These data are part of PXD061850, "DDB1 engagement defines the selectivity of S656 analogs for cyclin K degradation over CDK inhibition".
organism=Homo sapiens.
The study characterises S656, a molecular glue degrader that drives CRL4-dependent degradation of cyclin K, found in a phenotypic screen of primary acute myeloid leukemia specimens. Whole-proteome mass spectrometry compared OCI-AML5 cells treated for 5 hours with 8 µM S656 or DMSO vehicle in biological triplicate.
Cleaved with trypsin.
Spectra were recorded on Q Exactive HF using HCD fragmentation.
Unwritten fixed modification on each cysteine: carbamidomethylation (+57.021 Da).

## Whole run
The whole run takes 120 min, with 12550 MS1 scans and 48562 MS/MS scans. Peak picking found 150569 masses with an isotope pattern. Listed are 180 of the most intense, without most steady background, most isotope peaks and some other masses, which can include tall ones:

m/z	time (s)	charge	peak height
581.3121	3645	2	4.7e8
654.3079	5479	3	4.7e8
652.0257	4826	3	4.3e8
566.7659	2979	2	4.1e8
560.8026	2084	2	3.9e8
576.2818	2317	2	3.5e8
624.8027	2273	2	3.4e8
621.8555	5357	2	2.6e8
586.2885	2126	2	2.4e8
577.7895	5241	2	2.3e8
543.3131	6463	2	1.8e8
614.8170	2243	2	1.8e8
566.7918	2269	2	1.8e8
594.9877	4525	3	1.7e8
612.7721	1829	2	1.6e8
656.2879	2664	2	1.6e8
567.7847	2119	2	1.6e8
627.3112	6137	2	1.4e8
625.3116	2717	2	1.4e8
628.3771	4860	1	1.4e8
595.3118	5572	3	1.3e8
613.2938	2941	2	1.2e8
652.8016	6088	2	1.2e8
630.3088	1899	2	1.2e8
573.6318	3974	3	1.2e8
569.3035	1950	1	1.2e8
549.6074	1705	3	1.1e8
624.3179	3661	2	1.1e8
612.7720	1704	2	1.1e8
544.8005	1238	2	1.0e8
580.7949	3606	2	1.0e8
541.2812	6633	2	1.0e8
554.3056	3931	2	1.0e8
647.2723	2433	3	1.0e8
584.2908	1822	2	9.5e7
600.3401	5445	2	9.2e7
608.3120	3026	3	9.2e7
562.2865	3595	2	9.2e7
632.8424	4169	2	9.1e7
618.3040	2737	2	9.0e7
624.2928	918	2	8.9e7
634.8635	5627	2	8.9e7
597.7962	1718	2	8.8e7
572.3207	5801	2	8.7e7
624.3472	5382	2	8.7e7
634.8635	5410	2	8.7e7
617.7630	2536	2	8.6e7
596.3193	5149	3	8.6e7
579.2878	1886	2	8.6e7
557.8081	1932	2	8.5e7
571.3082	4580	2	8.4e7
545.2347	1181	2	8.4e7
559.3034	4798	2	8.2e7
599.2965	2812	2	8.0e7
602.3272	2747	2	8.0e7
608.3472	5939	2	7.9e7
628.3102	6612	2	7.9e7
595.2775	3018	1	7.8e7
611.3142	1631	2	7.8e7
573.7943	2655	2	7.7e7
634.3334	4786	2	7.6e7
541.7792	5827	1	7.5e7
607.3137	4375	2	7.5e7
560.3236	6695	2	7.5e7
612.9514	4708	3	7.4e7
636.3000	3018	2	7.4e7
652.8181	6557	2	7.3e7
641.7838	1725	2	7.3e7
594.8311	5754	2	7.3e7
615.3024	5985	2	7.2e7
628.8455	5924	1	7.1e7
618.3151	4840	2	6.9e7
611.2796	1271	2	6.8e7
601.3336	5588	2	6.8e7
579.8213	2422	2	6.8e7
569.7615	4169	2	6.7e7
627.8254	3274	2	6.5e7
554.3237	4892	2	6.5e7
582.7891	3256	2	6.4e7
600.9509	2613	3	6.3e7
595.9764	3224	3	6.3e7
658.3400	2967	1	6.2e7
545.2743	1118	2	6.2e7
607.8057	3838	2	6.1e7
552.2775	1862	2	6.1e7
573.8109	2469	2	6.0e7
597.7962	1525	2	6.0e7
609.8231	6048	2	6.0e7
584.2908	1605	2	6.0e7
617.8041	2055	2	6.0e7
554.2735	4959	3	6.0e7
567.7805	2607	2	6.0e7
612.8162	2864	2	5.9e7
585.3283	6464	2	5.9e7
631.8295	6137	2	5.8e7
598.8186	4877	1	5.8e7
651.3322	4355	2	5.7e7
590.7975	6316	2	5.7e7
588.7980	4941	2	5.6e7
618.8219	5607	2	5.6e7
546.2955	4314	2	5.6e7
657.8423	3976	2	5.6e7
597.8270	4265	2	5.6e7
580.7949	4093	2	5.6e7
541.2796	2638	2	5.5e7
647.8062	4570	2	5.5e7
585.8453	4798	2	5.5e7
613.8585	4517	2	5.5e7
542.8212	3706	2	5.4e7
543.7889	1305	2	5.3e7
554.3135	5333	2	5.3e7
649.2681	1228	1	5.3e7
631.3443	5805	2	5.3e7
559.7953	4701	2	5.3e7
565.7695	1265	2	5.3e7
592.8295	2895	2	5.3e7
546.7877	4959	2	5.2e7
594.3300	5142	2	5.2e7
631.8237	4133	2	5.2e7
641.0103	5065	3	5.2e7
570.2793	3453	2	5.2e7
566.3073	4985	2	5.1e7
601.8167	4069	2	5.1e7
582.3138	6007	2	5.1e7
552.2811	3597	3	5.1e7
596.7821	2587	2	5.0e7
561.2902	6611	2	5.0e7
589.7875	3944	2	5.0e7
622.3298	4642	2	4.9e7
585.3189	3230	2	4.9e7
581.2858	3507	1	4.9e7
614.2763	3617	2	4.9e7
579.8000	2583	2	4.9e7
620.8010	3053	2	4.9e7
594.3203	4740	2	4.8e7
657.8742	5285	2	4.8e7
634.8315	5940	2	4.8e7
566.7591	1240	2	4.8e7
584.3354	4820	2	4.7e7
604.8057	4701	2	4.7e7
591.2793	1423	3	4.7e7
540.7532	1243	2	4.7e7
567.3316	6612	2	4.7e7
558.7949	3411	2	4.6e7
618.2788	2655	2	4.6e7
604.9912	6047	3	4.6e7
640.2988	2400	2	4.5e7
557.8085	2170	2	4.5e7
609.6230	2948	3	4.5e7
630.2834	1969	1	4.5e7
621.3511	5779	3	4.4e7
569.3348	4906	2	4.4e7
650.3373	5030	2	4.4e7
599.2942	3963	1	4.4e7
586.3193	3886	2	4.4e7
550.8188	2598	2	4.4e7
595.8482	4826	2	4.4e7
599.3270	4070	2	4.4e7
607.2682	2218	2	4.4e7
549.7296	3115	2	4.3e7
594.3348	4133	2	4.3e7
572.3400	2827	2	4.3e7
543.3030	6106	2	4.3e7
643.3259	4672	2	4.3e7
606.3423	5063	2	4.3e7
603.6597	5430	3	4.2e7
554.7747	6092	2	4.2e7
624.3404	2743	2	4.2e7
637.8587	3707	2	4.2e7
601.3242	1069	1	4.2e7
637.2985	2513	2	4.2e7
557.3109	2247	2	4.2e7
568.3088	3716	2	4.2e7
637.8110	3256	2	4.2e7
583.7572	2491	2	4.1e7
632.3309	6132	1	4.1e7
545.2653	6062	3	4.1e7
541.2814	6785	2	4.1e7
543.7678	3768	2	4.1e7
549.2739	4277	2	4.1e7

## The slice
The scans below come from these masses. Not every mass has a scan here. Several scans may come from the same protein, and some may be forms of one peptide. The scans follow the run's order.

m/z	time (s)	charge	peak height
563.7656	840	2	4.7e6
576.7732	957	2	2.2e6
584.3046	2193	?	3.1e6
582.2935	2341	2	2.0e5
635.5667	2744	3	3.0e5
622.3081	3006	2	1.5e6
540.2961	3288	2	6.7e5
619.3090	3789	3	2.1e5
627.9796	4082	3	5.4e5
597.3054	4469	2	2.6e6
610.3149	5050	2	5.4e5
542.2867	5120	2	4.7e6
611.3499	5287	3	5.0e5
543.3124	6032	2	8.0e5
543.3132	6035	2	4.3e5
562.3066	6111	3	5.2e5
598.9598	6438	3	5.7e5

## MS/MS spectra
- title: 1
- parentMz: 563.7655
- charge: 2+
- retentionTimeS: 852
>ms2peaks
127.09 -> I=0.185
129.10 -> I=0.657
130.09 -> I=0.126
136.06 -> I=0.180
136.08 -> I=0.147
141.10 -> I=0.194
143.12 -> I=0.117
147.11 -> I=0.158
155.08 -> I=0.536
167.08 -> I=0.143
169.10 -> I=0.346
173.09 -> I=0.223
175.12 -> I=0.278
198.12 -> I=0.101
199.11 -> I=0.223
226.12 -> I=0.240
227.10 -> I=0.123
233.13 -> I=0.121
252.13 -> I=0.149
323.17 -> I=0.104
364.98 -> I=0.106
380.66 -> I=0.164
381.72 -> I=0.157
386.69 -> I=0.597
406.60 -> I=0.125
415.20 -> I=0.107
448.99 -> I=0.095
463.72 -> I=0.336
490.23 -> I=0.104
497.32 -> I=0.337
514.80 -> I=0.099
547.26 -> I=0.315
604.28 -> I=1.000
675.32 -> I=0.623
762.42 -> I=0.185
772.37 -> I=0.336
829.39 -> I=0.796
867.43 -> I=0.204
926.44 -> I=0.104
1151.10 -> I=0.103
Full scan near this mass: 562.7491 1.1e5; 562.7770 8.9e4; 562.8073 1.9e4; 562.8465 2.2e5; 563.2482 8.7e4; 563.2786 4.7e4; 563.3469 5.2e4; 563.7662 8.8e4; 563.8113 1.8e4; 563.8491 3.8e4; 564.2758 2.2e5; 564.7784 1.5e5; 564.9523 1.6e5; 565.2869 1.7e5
Interpreted peaks:
175.12  y1 +R
490.23  y6
547.26  y7 +G
604.28  y8 +G
675.32  y9 +A
772.37  y10 +P
386.69  y10 2+
829.39  y11 +G
415.20  y11 2+
926.44  y12 +P
463.72  y12 2+
173.09  a2
127.09  int. PG-CO
141.10  int. AP-CO
155.08  int. PG
169.10  int. AP
226.12  int. APG
252.13  int. PGP
323.17  int. APGP
ID: EAPGPAGGGGGGSR
Estimated probability: 99%

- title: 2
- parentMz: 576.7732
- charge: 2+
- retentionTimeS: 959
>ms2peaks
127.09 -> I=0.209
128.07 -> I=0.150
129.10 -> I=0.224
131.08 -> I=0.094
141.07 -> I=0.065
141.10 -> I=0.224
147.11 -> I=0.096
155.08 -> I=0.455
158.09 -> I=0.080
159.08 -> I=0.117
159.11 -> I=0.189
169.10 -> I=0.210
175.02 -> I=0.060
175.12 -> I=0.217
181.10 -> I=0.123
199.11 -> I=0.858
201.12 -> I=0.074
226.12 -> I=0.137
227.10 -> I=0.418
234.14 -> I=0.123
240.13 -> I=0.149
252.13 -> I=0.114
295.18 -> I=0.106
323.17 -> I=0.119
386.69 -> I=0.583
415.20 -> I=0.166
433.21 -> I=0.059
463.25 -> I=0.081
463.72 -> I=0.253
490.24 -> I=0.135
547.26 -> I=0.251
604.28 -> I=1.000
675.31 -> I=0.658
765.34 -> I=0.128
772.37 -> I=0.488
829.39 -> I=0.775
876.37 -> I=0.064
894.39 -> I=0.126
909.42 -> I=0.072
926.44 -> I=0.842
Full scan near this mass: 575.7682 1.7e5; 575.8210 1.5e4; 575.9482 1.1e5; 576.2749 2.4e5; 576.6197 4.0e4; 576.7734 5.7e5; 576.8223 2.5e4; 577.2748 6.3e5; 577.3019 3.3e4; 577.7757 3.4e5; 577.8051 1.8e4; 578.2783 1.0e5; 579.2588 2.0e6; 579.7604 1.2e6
Compared with scan 1, this peptide measures about 26.02 Da heavier. Shared peaks include that scan's y8, y9, y10, y10 2+, y11, y11 2+, y12 and y12 2+.
Interpreted peaks:
175.12  y1 +R
433.21  y5
490.24  y6 +G
547.26  y7 +G
604.28  y8 +G
675.31  y9 +A
772.37  y10 +P
386.69  y10 2+
829.39  y11 +G
415.20  y11 2+
926.44  y12 +P
463.72  y12 2+
227.10  b2 +[Delta:H(2)C(2)]-EA
158.09  y1-NH3
909.42  y12-NH3
128.07  a1
199.11  a2
127.09  int. PG-CO
141.10  int. AP-CO
155.08  int. PG
169.10  int. AP
226.12  int. APG
252.13  int. PGP
323.17  int. APGP
ID: [Delta:H(2)C(2)]-EAPGPAGGGGGGSR
Estimated probability: 85%

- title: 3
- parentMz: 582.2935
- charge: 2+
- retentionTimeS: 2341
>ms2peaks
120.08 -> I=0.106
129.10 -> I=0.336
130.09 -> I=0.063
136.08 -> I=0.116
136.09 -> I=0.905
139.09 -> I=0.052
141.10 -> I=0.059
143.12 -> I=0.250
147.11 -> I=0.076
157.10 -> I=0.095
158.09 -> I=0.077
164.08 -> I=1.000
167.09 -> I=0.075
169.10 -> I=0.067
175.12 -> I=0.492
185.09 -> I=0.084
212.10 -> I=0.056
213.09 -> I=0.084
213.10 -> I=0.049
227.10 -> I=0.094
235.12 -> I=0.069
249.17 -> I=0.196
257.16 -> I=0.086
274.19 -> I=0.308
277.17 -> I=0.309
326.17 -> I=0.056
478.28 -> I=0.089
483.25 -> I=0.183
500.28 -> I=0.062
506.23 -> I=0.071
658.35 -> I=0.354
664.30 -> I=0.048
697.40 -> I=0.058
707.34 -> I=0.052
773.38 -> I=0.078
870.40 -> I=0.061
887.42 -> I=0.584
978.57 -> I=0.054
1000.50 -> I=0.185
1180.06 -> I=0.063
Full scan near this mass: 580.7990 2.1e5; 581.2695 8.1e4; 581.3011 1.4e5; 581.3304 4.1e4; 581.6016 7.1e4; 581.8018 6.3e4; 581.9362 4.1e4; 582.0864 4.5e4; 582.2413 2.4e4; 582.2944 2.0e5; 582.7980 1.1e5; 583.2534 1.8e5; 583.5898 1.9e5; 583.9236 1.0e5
Interpreted peaks:
175.12  y1 +R
274.19  y2 +V
500.28  y4 +PE
658.35  y6 +SA
773.38  y7 +D
887.42  y8 +N
1000.50  y9 +I
164.08  b1 +[Delta:H(2)C(2)]-H
277.17  b2 +I
506.23  b4 +ND
664.30  b6 +SA
158.09  y1-NH3
257.16  y2-NH3
483.25  y4-NH3
870.40  y8-NH3
136.09  a1
249.17  a2
141.10  int. AP-CO
169.10  int. AP
227.10  int. PE
326.17  int. PEV
ID: [Delta:H(2)C(2)]-HINDSAPEVR
Estimated probability: 90%

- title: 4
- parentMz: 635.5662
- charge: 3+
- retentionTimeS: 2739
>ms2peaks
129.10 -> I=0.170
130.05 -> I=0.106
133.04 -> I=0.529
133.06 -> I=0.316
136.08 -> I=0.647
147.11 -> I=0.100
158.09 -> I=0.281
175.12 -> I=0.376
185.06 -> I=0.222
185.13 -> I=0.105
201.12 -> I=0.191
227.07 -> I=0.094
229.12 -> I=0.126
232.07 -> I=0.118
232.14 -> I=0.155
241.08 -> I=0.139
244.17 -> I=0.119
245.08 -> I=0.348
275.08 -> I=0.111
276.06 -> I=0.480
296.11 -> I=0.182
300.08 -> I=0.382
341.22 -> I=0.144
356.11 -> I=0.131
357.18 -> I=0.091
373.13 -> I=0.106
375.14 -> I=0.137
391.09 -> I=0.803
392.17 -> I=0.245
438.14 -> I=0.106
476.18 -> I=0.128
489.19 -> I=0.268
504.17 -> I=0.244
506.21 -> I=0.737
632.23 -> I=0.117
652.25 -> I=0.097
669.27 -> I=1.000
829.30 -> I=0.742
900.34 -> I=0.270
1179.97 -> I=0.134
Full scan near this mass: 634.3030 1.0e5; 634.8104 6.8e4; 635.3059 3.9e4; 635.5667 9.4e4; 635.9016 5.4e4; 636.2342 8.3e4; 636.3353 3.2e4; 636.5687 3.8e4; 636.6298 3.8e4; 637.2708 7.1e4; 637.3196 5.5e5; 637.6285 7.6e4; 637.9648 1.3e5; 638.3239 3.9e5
Interpreted peaks:
175.12  y1 +R
232.14  y2 +G
392.17  y3 +C
506.21  y4 +N
669.27  y5 +Y
829.30  y6 +C
900.34  y7 +A
276.06  b2 +DC
391.09  b3 +D
504.17  b4 +L
632.23  b5 +Q
158.09  y1-NH3
375.14  y3-NH3
489.19  y4-NH3
652.25  y5-NH3
476.18  a4
201.12  int. DL-CO
227.07  int. ED-H2O
229.12  int. DL
232.07  int. AC
245.08  int. ED
275.08  int. NC
357.18  int. DLQ
373.13  int. QED
438.14  int. CYN
133.04  C(cam) immonium
136.08  Y immonium
ID: DCDLQEDEACYNCGR
Estimated probability: 99%

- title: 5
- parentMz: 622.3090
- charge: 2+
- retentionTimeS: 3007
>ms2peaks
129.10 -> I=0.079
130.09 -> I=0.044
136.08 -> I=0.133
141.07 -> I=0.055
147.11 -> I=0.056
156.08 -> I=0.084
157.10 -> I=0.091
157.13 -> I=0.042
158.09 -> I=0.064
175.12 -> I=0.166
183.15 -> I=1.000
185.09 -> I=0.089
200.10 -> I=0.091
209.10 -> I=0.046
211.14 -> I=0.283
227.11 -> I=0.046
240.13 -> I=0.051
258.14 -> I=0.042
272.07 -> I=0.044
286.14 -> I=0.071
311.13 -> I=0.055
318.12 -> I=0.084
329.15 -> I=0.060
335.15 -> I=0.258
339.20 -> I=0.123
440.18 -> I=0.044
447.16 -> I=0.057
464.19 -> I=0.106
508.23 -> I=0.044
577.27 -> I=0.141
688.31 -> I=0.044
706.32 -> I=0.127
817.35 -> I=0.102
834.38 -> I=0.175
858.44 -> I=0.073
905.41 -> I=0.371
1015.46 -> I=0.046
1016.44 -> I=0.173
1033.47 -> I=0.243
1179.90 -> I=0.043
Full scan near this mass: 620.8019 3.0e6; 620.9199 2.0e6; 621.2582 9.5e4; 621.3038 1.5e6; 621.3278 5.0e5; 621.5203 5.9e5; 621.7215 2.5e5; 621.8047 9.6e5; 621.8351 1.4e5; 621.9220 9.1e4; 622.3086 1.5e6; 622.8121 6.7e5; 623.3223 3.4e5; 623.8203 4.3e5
Interpreted peaks:
175.12  y1 +R
335.15  y2 +C
464.19  y3 +E
577.27  y4 +I
706.32  y5 +E
834.38  y6 +Q
905.41  y7 +A
1033.47  y8 +Q
211.14  b2 +[Delta:H(2)C(2)]-AL
339.20  b3 +Q
158.09  y1-NH3
318.12  y2-NH3
447.16  y3-NH3
688.31  y5-H2O
817.35  y6-NH3
1015.46  y8-H2O
1016.44  y8-NH3
508.23  y8-H2O 2+
183.15  a2
200.10  int. QA
311.13  int. AQE-H2O
329.15  int. AQE
ID: [Delta:H(2)C(2)]-ALQAQEIECR
Estimated probability: 85%

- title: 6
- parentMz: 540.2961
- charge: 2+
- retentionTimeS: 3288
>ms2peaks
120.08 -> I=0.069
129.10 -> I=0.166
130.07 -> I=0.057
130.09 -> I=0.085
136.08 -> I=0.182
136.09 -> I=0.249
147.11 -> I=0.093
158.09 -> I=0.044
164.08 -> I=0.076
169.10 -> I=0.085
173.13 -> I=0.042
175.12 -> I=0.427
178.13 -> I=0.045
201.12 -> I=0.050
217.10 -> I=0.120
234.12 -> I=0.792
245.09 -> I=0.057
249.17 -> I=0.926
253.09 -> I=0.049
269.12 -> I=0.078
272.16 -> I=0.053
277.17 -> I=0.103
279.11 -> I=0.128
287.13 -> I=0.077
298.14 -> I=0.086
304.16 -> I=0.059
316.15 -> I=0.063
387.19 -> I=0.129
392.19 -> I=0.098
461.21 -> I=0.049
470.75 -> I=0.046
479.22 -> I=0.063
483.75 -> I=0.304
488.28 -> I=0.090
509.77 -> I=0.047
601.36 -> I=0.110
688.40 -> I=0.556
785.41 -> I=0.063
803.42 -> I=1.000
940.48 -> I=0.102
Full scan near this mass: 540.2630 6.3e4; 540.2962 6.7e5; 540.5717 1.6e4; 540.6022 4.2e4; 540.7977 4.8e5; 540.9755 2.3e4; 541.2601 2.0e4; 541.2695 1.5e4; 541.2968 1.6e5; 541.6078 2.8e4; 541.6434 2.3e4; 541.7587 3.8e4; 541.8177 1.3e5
Interpreted peaks:
175.12  y1 +R
304.16  y2 +E
488.28  y4 +AI
601.36  y5 +L
688.40  y6 +S
803.42  y7 +D
940.48  y8 +H
470.75  y8 2+
277.17  b2 +[Delta:H(2)C(2)]-LH
392.19  b3 +D
479.22  b4 +S
158.09  y1-NH3
287.13  y2-NH3
785.41  y7-H2O
461.21  b4-H2O
249.17  a2
173.13  int. SL-CO
201.12  int. SL
253.09  int. HD
272.16  int. SLA
298.14  int. DSL-H2O
316.15  int. DSL
387.19  int. DSLA
ID: [Delta:H(2)C(2)]-LHDSLAIER
Estimated probability: 90%

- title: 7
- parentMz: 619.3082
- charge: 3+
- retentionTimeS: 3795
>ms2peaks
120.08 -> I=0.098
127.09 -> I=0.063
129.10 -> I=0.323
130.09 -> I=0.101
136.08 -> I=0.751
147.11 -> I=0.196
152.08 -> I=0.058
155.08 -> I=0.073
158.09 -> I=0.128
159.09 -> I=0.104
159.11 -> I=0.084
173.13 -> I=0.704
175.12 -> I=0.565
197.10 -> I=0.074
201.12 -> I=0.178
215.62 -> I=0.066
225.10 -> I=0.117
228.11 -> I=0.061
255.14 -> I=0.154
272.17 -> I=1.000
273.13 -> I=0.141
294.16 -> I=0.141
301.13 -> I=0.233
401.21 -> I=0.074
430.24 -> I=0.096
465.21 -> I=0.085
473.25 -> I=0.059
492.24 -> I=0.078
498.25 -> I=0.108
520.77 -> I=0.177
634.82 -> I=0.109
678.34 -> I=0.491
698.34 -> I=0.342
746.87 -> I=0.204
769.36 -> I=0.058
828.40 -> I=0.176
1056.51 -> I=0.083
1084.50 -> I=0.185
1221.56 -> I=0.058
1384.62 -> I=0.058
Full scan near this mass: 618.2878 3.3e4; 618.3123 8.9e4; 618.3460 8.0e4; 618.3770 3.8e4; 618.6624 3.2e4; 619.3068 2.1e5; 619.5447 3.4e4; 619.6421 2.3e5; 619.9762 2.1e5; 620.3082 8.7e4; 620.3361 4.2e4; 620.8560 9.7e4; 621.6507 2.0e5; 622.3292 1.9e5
Interpreted peaks:
175.12  y1 +R
272.17  y2 +P
401.21  y3 +E
698.34  y6 +PAE
520.77  y8 2+ +WR
634.82  y10 2+ +VE
678.34  y11 2+ +S
746.87  y12 2+ +H
498.25  y12 3+
828.40  y13 2+ +Y
201.12  b2 +SL
158.09  y1-NH3
255.14  y2-NH3
173.13  a2
197.10  int. HS-CO
225.10  int. HS
273.13  int. YH-CO
301.13  int. YH
136.08  Y immonium
159.09  W immonium
ID: SLYHSVEWRPAEEPR
Estimated probability: 99%

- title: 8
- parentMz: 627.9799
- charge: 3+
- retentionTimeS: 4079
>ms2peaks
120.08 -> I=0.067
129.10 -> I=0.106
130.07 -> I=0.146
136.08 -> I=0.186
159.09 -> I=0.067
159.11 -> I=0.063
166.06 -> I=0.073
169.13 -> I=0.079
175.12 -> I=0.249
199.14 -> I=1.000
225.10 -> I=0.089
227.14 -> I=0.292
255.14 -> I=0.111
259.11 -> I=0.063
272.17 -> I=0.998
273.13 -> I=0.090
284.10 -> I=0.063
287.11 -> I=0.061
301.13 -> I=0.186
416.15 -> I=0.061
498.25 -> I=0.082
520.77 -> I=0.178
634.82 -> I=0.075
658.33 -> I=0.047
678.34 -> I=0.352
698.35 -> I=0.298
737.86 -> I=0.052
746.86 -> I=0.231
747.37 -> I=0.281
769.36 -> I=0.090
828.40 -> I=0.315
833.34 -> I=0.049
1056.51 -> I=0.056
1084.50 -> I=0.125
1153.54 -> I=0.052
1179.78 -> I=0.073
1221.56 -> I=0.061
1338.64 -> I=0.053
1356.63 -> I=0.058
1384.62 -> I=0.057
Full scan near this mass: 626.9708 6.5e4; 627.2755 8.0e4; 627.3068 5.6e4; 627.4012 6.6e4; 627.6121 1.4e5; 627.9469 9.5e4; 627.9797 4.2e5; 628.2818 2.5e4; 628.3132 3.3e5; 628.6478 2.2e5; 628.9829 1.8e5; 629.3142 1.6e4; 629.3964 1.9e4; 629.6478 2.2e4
Compared with scan 7, the neutral mass is about 26.02 Da heavier. Shared peaks include scan 7's y2, y6, y8 2+, y10 2+, y11 2+, y12 2+, y12 3+ and y13 2+. Shifted by that mass: scan 7's b2 to 227.14.
Interpreted peaks:
175.12  y1 +R
272.17  y2 +P
698.35  y6
520.77  y8 2+ +WR
634.82  y10 2+ +VE
678.34  y11 2+ +S
746.86  y12 2+ +H
498.25  y12 3+
828.40  y13 2+ +Y
227.14  b2 +[Delta:H(2)C(2)]-SL
255.14  y2-NH3
1338.64  y11-NH3
737.86  y12-H2O 2+
199.14  a2
225.10  int. HS
273.13  int. YH-CO
301.13  int. YH
136.08  Y immonium
159.09  W immonium
747.37  y12 2+ iso1
ID: [Delta:H(2)C(2)]-SLYHSVEWRPAEEPR
Estimated probability: 85%

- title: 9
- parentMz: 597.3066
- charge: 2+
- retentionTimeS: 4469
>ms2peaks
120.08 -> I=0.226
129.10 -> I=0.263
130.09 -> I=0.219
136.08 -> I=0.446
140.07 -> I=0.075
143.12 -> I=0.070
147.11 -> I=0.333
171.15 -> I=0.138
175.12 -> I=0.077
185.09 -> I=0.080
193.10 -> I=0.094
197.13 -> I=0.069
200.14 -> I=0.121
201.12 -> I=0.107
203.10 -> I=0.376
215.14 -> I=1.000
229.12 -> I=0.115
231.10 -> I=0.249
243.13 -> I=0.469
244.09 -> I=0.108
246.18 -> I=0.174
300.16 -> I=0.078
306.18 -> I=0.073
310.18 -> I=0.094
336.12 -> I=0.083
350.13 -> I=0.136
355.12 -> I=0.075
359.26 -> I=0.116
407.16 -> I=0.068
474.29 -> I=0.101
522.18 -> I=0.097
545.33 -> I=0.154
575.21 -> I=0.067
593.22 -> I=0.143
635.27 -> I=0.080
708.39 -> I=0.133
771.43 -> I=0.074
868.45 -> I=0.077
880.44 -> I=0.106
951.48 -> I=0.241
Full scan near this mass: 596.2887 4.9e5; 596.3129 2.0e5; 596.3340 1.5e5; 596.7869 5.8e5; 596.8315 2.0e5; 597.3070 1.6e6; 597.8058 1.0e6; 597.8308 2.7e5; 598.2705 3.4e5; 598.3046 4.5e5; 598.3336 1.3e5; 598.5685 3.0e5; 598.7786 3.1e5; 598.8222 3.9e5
Interpreted peaks:
147.11  y1 +K
246.18  y2 +V
359.26  y3 +L
474.29  y4 +D
545.33  y5 +A
708.39  y6 +Y
880.44  y8 +GD
951.48  y9 +A
243.13  b2 +LE
129.10  y1-H2O
130.09  y1-NH3
215.14  a2
201.12  int. DL-CO
229.12  int. DL
244.09  int. AGD
300.16  int. ADL
336.12  int. GDY
350.13  int. DYA
407.16  int. AGDY
136.08  Y immonium
ID: LEAGDYADLVK
Estimated probability: 99%

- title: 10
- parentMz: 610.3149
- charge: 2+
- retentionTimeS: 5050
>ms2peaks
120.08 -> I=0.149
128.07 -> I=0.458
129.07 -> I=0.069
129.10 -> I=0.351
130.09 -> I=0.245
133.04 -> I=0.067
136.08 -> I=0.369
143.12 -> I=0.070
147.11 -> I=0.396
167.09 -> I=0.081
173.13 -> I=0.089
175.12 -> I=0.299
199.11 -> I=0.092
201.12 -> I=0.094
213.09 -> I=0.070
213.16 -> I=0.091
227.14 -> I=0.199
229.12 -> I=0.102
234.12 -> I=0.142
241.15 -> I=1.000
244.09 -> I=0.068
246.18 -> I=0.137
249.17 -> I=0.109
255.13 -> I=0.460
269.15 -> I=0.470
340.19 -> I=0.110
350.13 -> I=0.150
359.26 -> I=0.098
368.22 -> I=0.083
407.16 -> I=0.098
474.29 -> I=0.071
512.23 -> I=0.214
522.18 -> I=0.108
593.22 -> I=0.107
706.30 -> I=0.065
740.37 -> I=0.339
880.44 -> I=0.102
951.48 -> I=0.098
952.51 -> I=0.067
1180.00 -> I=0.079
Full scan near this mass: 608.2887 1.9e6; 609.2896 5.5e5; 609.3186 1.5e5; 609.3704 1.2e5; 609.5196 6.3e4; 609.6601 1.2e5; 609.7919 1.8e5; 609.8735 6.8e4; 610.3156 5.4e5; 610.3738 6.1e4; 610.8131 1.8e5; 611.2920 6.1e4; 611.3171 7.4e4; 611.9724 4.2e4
Compared with scan 9, this peptide measures about 26.02 Da heavier. Shared peaks include that scan's y1, y2, y3, y4, y8 and y9. Shifted by that mass: that scan's b2 to 269.15.
Interpreted peaks:
147.11  y1 +K
246.18  y2 +V
359.26  y3 +L
474.29  y4 +D
880.44  y8
951.48  y9 +A
269.15  b2 +[Delta:H(2)C(2)]-LE
340.19  b3 +A
512.23  b5 +GD
129.10  y1-H2O
130.09  y1-NH3
241.15  a2
129.07  int. AG
201.12  int. DL-CO
213.16  int. LV
229.12  int. DL
244.09  int. AGD
350.13  int. DYA
407.16  int. AGDY
136.08  Y immonium
ID: [Delta:H(2)C(2)]-LEAGDYADLVK
Estimated probability: 90%

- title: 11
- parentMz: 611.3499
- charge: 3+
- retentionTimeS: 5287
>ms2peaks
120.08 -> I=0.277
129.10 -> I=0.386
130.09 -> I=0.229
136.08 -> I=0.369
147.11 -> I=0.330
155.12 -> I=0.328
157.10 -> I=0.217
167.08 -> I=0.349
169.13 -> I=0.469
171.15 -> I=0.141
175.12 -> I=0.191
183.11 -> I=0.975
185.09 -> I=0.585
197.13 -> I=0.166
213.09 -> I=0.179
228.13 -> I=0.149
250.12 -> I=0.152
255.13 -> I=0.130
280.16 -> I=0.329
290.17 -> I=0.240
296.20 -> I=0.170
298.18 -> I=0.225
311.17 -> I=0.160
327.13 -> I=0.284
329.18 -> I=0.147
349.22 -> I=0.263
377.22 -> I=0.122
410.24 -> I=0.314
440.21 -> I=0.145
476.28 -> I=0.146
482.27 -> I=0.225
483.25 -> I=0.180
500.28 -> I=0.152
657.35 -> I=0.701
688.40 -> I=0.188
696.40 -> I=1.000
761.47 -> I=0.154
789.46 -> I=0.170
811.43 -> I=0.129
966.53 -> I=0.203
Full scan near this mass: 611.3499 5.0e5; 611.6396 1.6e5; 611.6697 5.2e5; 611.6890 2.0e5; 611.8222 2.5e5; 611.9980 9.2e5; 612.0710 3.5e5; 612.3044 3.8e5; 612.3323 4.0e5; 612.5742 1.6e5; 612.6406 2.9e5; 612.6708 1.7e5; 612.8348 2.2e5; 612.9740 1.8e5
Interpreted peaks:
147.11  y1 +K
688.40  y6
213.09  b2 +[Delta:H(2)C(2)]-DA
482.27  b4 +LR
290.17  b5 2+ +P
789.46  b7 +PL
129.10  y1-H2O
130.09  y1-NH3
185.09  a2
298.18  a3
761.47  a7
ID: [Delta:H(2)C(2)]-DALRPPLQNINSVQLK
Estimated probability: 40%

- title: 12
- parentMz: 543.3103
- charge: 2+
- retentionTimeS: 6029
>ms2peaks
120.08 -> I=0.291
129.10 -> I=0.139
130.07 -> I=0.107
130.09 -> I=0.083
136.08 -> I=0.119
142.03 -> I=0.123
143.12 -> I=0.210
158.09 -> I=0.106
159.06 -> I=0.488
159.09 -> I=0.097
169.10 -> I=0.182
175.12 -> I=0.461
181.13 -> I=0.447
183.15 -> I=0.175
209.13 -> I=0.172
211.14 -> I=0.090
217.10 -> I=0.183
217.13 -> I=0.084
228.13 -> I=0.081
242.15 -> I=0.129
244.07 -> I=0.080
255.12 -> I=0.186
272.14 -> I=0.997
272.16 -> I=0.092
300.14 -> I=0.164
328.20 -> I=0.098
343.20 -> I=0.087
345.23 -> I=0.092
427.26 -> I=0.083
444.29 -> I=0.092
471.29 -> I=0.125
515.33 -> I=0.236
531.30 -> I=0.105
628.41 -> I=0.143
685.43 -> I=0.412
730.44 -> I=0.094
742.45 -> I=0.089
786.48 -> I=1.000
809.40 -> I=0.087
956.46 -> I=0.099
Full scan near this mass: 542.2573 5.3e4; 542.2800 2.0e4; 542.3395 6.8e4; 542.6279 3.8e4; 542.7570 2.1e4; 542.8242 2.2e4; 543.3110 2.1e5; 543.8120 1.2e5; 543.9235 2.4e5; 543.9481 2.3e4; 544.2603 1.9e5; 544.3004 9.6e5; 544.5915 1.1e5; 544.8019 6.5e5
Interpreted peaks:
175.12  y1 +R
345.23  y3 +GL
444.29  y4 +V
515.33  y5 +A
628.41  y6 +L
685.43  y7 +G
786.48  y8 +T
300.14  b2 +[Delta:H(2)C(2)]-CL
158.09  y1-NH3
328.20  y3-NH3
427.26  y4-NH3
159.06  a1
272.14  a2
228.13  int. AVG
242.15  int. GLA
272.16  int. LTG
343.20  int. TGLA
ID: [Delta:H(2)C(2)]-CLTGLAVGLR
Estimated probability: 85%

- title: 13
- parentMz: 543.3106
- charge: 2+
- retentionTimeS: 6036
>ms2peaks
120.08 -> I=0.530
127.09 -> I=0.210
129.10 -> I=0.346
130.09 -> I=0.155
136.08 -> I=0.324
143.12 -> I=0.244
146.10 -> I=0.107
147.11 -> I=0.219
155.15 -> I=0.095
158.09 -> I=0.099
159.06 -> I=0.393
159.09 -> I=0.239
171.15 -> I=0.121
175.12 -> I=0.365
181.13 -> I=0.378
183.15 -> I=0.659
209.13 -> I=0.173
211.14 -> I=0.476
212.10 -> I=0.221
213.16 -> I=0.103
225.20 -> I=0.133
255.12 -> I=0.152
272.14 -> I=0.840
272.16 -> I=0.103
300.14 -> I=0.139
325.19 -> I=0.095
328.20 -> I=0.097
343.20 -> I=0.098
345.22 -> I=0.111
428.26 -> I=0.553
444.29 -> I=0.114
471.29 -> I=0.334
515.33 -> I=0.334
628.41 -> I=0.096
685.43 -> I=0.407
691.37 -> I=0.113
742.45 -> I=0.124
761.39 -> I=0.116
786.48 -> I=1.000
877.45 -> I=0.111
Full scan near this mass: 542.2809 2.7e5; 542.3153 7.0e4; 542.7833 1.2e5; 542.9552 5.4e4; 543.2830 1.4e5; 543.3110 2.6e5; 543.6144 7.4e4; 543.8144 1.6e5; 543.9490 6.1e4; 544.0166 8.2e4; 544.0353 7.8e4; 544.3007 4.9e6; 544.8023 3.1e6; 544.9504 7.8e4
Same precursor as scan 12 and at about the same time. The peaks in common include that scan's b2, y1, y3, y4, y5, y6, y7 and y8.
Interpreted peaks:
175.12  y1 +R
345.22  y3 +GL
444.29  y4 +V
515.33  y5 +A
628.41  y6 +L
685.43  y7 +G
786.48  y8 +T
300.14  b2 +[Delta:H(2)C(2)]-CL
158.09  y1-NH3
328.20  y3-NH3
159.06  a1
272.14  a2
272.16  int. LTG
343.20  int. TGLA
ID: [Delta:H(2)C(2)]-CLTGLAVGLR
Estimated probability: 80%

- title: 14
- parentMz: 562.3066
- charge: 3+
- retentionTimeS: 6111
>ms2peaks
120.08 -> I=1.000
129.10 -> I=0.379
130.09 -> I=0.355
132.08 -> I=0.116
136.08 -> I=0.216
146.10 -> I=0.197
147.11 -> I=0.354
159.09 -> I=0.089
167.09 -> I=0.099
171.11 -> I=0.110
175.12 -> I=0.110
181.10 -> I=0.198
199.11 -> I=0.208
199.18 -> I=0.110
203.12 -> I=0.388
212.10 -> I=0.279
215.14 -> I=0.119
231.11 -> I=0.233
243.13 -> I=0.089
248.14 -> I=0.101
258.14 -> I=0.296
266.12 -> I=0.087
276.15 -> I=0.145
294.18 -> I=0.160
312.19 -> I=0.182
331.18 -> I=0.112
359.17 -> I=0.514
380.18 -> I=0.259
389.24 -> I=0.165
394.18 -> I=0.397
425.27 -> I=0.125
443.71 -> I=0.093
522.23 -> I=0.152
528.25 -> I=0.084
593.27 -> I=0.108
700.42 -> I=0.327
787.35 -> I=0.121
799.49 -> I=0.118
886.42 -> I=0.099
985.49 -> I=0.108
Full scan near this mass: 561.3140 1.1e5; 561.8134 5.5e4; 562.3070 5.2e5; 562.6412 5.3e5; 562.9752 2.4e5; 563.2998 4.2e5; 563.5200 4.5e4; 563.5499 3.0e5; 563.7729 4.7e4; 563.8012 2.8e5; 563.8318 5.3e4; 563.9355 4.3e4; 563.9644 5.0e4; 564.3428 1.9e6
Interpreted peaks:
147.11  y1 +K
276.15  y2 +E
389.24  y3 +L
700.42  y6 +PTI
799.49  y7 +V
231.11  b2 +[Delta:H(2)C(2)]-FG
359.17  b3 +Q
522.23  b4 +Y
593.27  b5 +A
787.35  b7 +GH
394.18  b7 2+
886.42  b8 +V
443.71  b8 2+
985.49  b9 +V
129.10  y1-H2O
130.09  y1-NH3
258.14  y2-H2O
146.10  a1
203.12  a2
331.18  a3
171.11  int. PT-CO
181.10  int. PT-H2O
199.11  int. PT
215.14  int. TI
243.13  int. LE
266.12  int. AGH
294.18  int. PTI-H2O
312.19  int. PTI
425.27  int. PTIL
120.08  F immonium
136.08  Y immonium
ID: [Delta:H(2)C(2)]-FGQYAGHVVPTILEK
Estimated probability: 90%

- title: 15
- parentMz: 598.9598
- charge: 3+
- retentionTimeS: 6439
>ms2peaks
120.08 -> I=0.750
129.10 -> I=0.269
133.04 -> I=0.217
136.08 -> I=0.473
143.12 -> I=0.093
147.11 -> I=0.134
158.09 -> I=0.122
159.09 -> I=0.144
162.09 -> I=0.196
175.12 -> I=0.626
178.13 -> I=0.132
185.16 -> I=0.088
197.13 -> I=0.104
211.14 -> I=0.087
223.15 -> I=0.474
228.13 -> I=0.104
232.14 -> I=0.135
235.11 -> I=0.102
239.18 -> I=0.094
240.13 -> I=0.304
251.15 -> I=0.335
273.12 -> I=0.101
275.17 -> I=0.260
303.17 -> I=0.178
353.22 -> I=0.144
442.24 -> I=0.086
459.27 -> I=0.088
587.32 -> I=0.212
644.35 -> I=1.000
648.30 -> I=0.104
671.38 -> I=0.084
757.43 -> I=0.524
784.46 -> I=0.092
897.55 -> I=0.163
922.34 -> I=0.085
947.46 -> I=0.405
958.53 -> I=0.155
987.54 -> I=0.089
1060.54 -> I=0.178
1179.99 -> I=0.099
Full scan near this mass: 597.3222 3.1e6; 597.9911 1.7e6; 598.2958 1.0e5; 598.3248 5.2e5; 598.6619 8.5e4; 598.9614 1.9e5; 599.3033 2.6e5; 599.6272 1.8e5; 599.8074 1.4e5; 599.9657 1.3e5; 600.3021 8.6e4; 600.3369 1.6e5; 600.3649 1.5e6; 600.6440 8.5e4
Interpreted peaks:
175.12  y1 +R
232.14  y2 +G
459.27  y4 +NL
587.32  y6 +GA
644.35  y7 +G
757.43  y8 +I
987.54  y10 +MV
648.30  b6
158.09  y1-NH3
442.24  y4-NH3
922.34  b8-NH3
235.11  a2
228.13  int. NL
273.12  int. TGN
120.08  F immonium
133.04  C(cam) immonium
ID: FDTGNLCMVIGGANLGR
Estimated probability: 99%

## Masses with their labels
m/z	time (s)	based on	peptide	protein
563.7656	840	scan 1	EAPGPAGGGGGGSR	TRIR
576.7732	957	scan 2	[Delta:H(2)C(2)]-EAPGPAGGGGGGSR	TRIR
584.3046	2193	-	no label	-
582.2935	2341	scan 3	[Delta:H(2)C(2)]-HINDSAPEVR	CKAP5
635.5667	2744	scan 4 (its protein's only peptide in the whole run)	DCDLQEDEACYNCGR	CNBP (rests on one peptide)
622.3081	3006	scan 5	[Delta:H(2)C(2)]-ALQAQEIECR	COLGALT1
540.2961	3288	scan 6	[Delta:H(2)C(2)]-LHDSLAIER	SPCS2
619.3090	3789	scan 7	SLYHSVEWRPAEEPR	COLGALT1
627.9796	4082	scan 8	[Delta:H(2)C(2)]-SLYHSVEWRPAEEPR	COLGALT1
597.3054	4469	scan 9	LEAGDYADLVK	CKAP5
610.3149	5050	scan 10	[Delta:H(2)C(2)]-LEAGDYADLVK	CKAP5
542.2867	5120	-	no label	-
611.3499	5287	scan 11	[Delta:H(2)C(2)]-DALRPPLQNINSVQLK (only a guess)	CKAP5, if the peptide is right
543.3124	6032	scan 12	[Delta:H(2)C(2)]-CLTGLAVGLR	CKAP5
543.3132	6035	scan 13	[Delta:H(2)C(2)]-CLTGLAVGLR (uncertain)	CKAP5, if the peptide is right
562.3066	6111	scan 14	[Delta:H(2)C(2)]-FGQYAGHVVPTILEK	CKAP5
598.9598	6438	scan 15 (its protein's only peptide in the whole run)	FDTGNLCMVIGGANLGR	RPS4Y1 (rests on one peptide)

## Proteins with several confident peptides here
- Scans 3, 9, 10, 12 and 14: 4 peptides of Cytoskeleton-associated protein 5 (CKAP5, Q14008). These scans cover residues 312-322, 343-352, 355-369 and 447-456 of its 2032 residues. Scans 11 and 13 may belong here too.
- Scans 5, 7 and 8: 2 peptides of Procollagen galactosyltransferase 1 (COLGALT1, Q8NBJ5). These scans cover residues 110-124 and 361-370 of its 622 residues.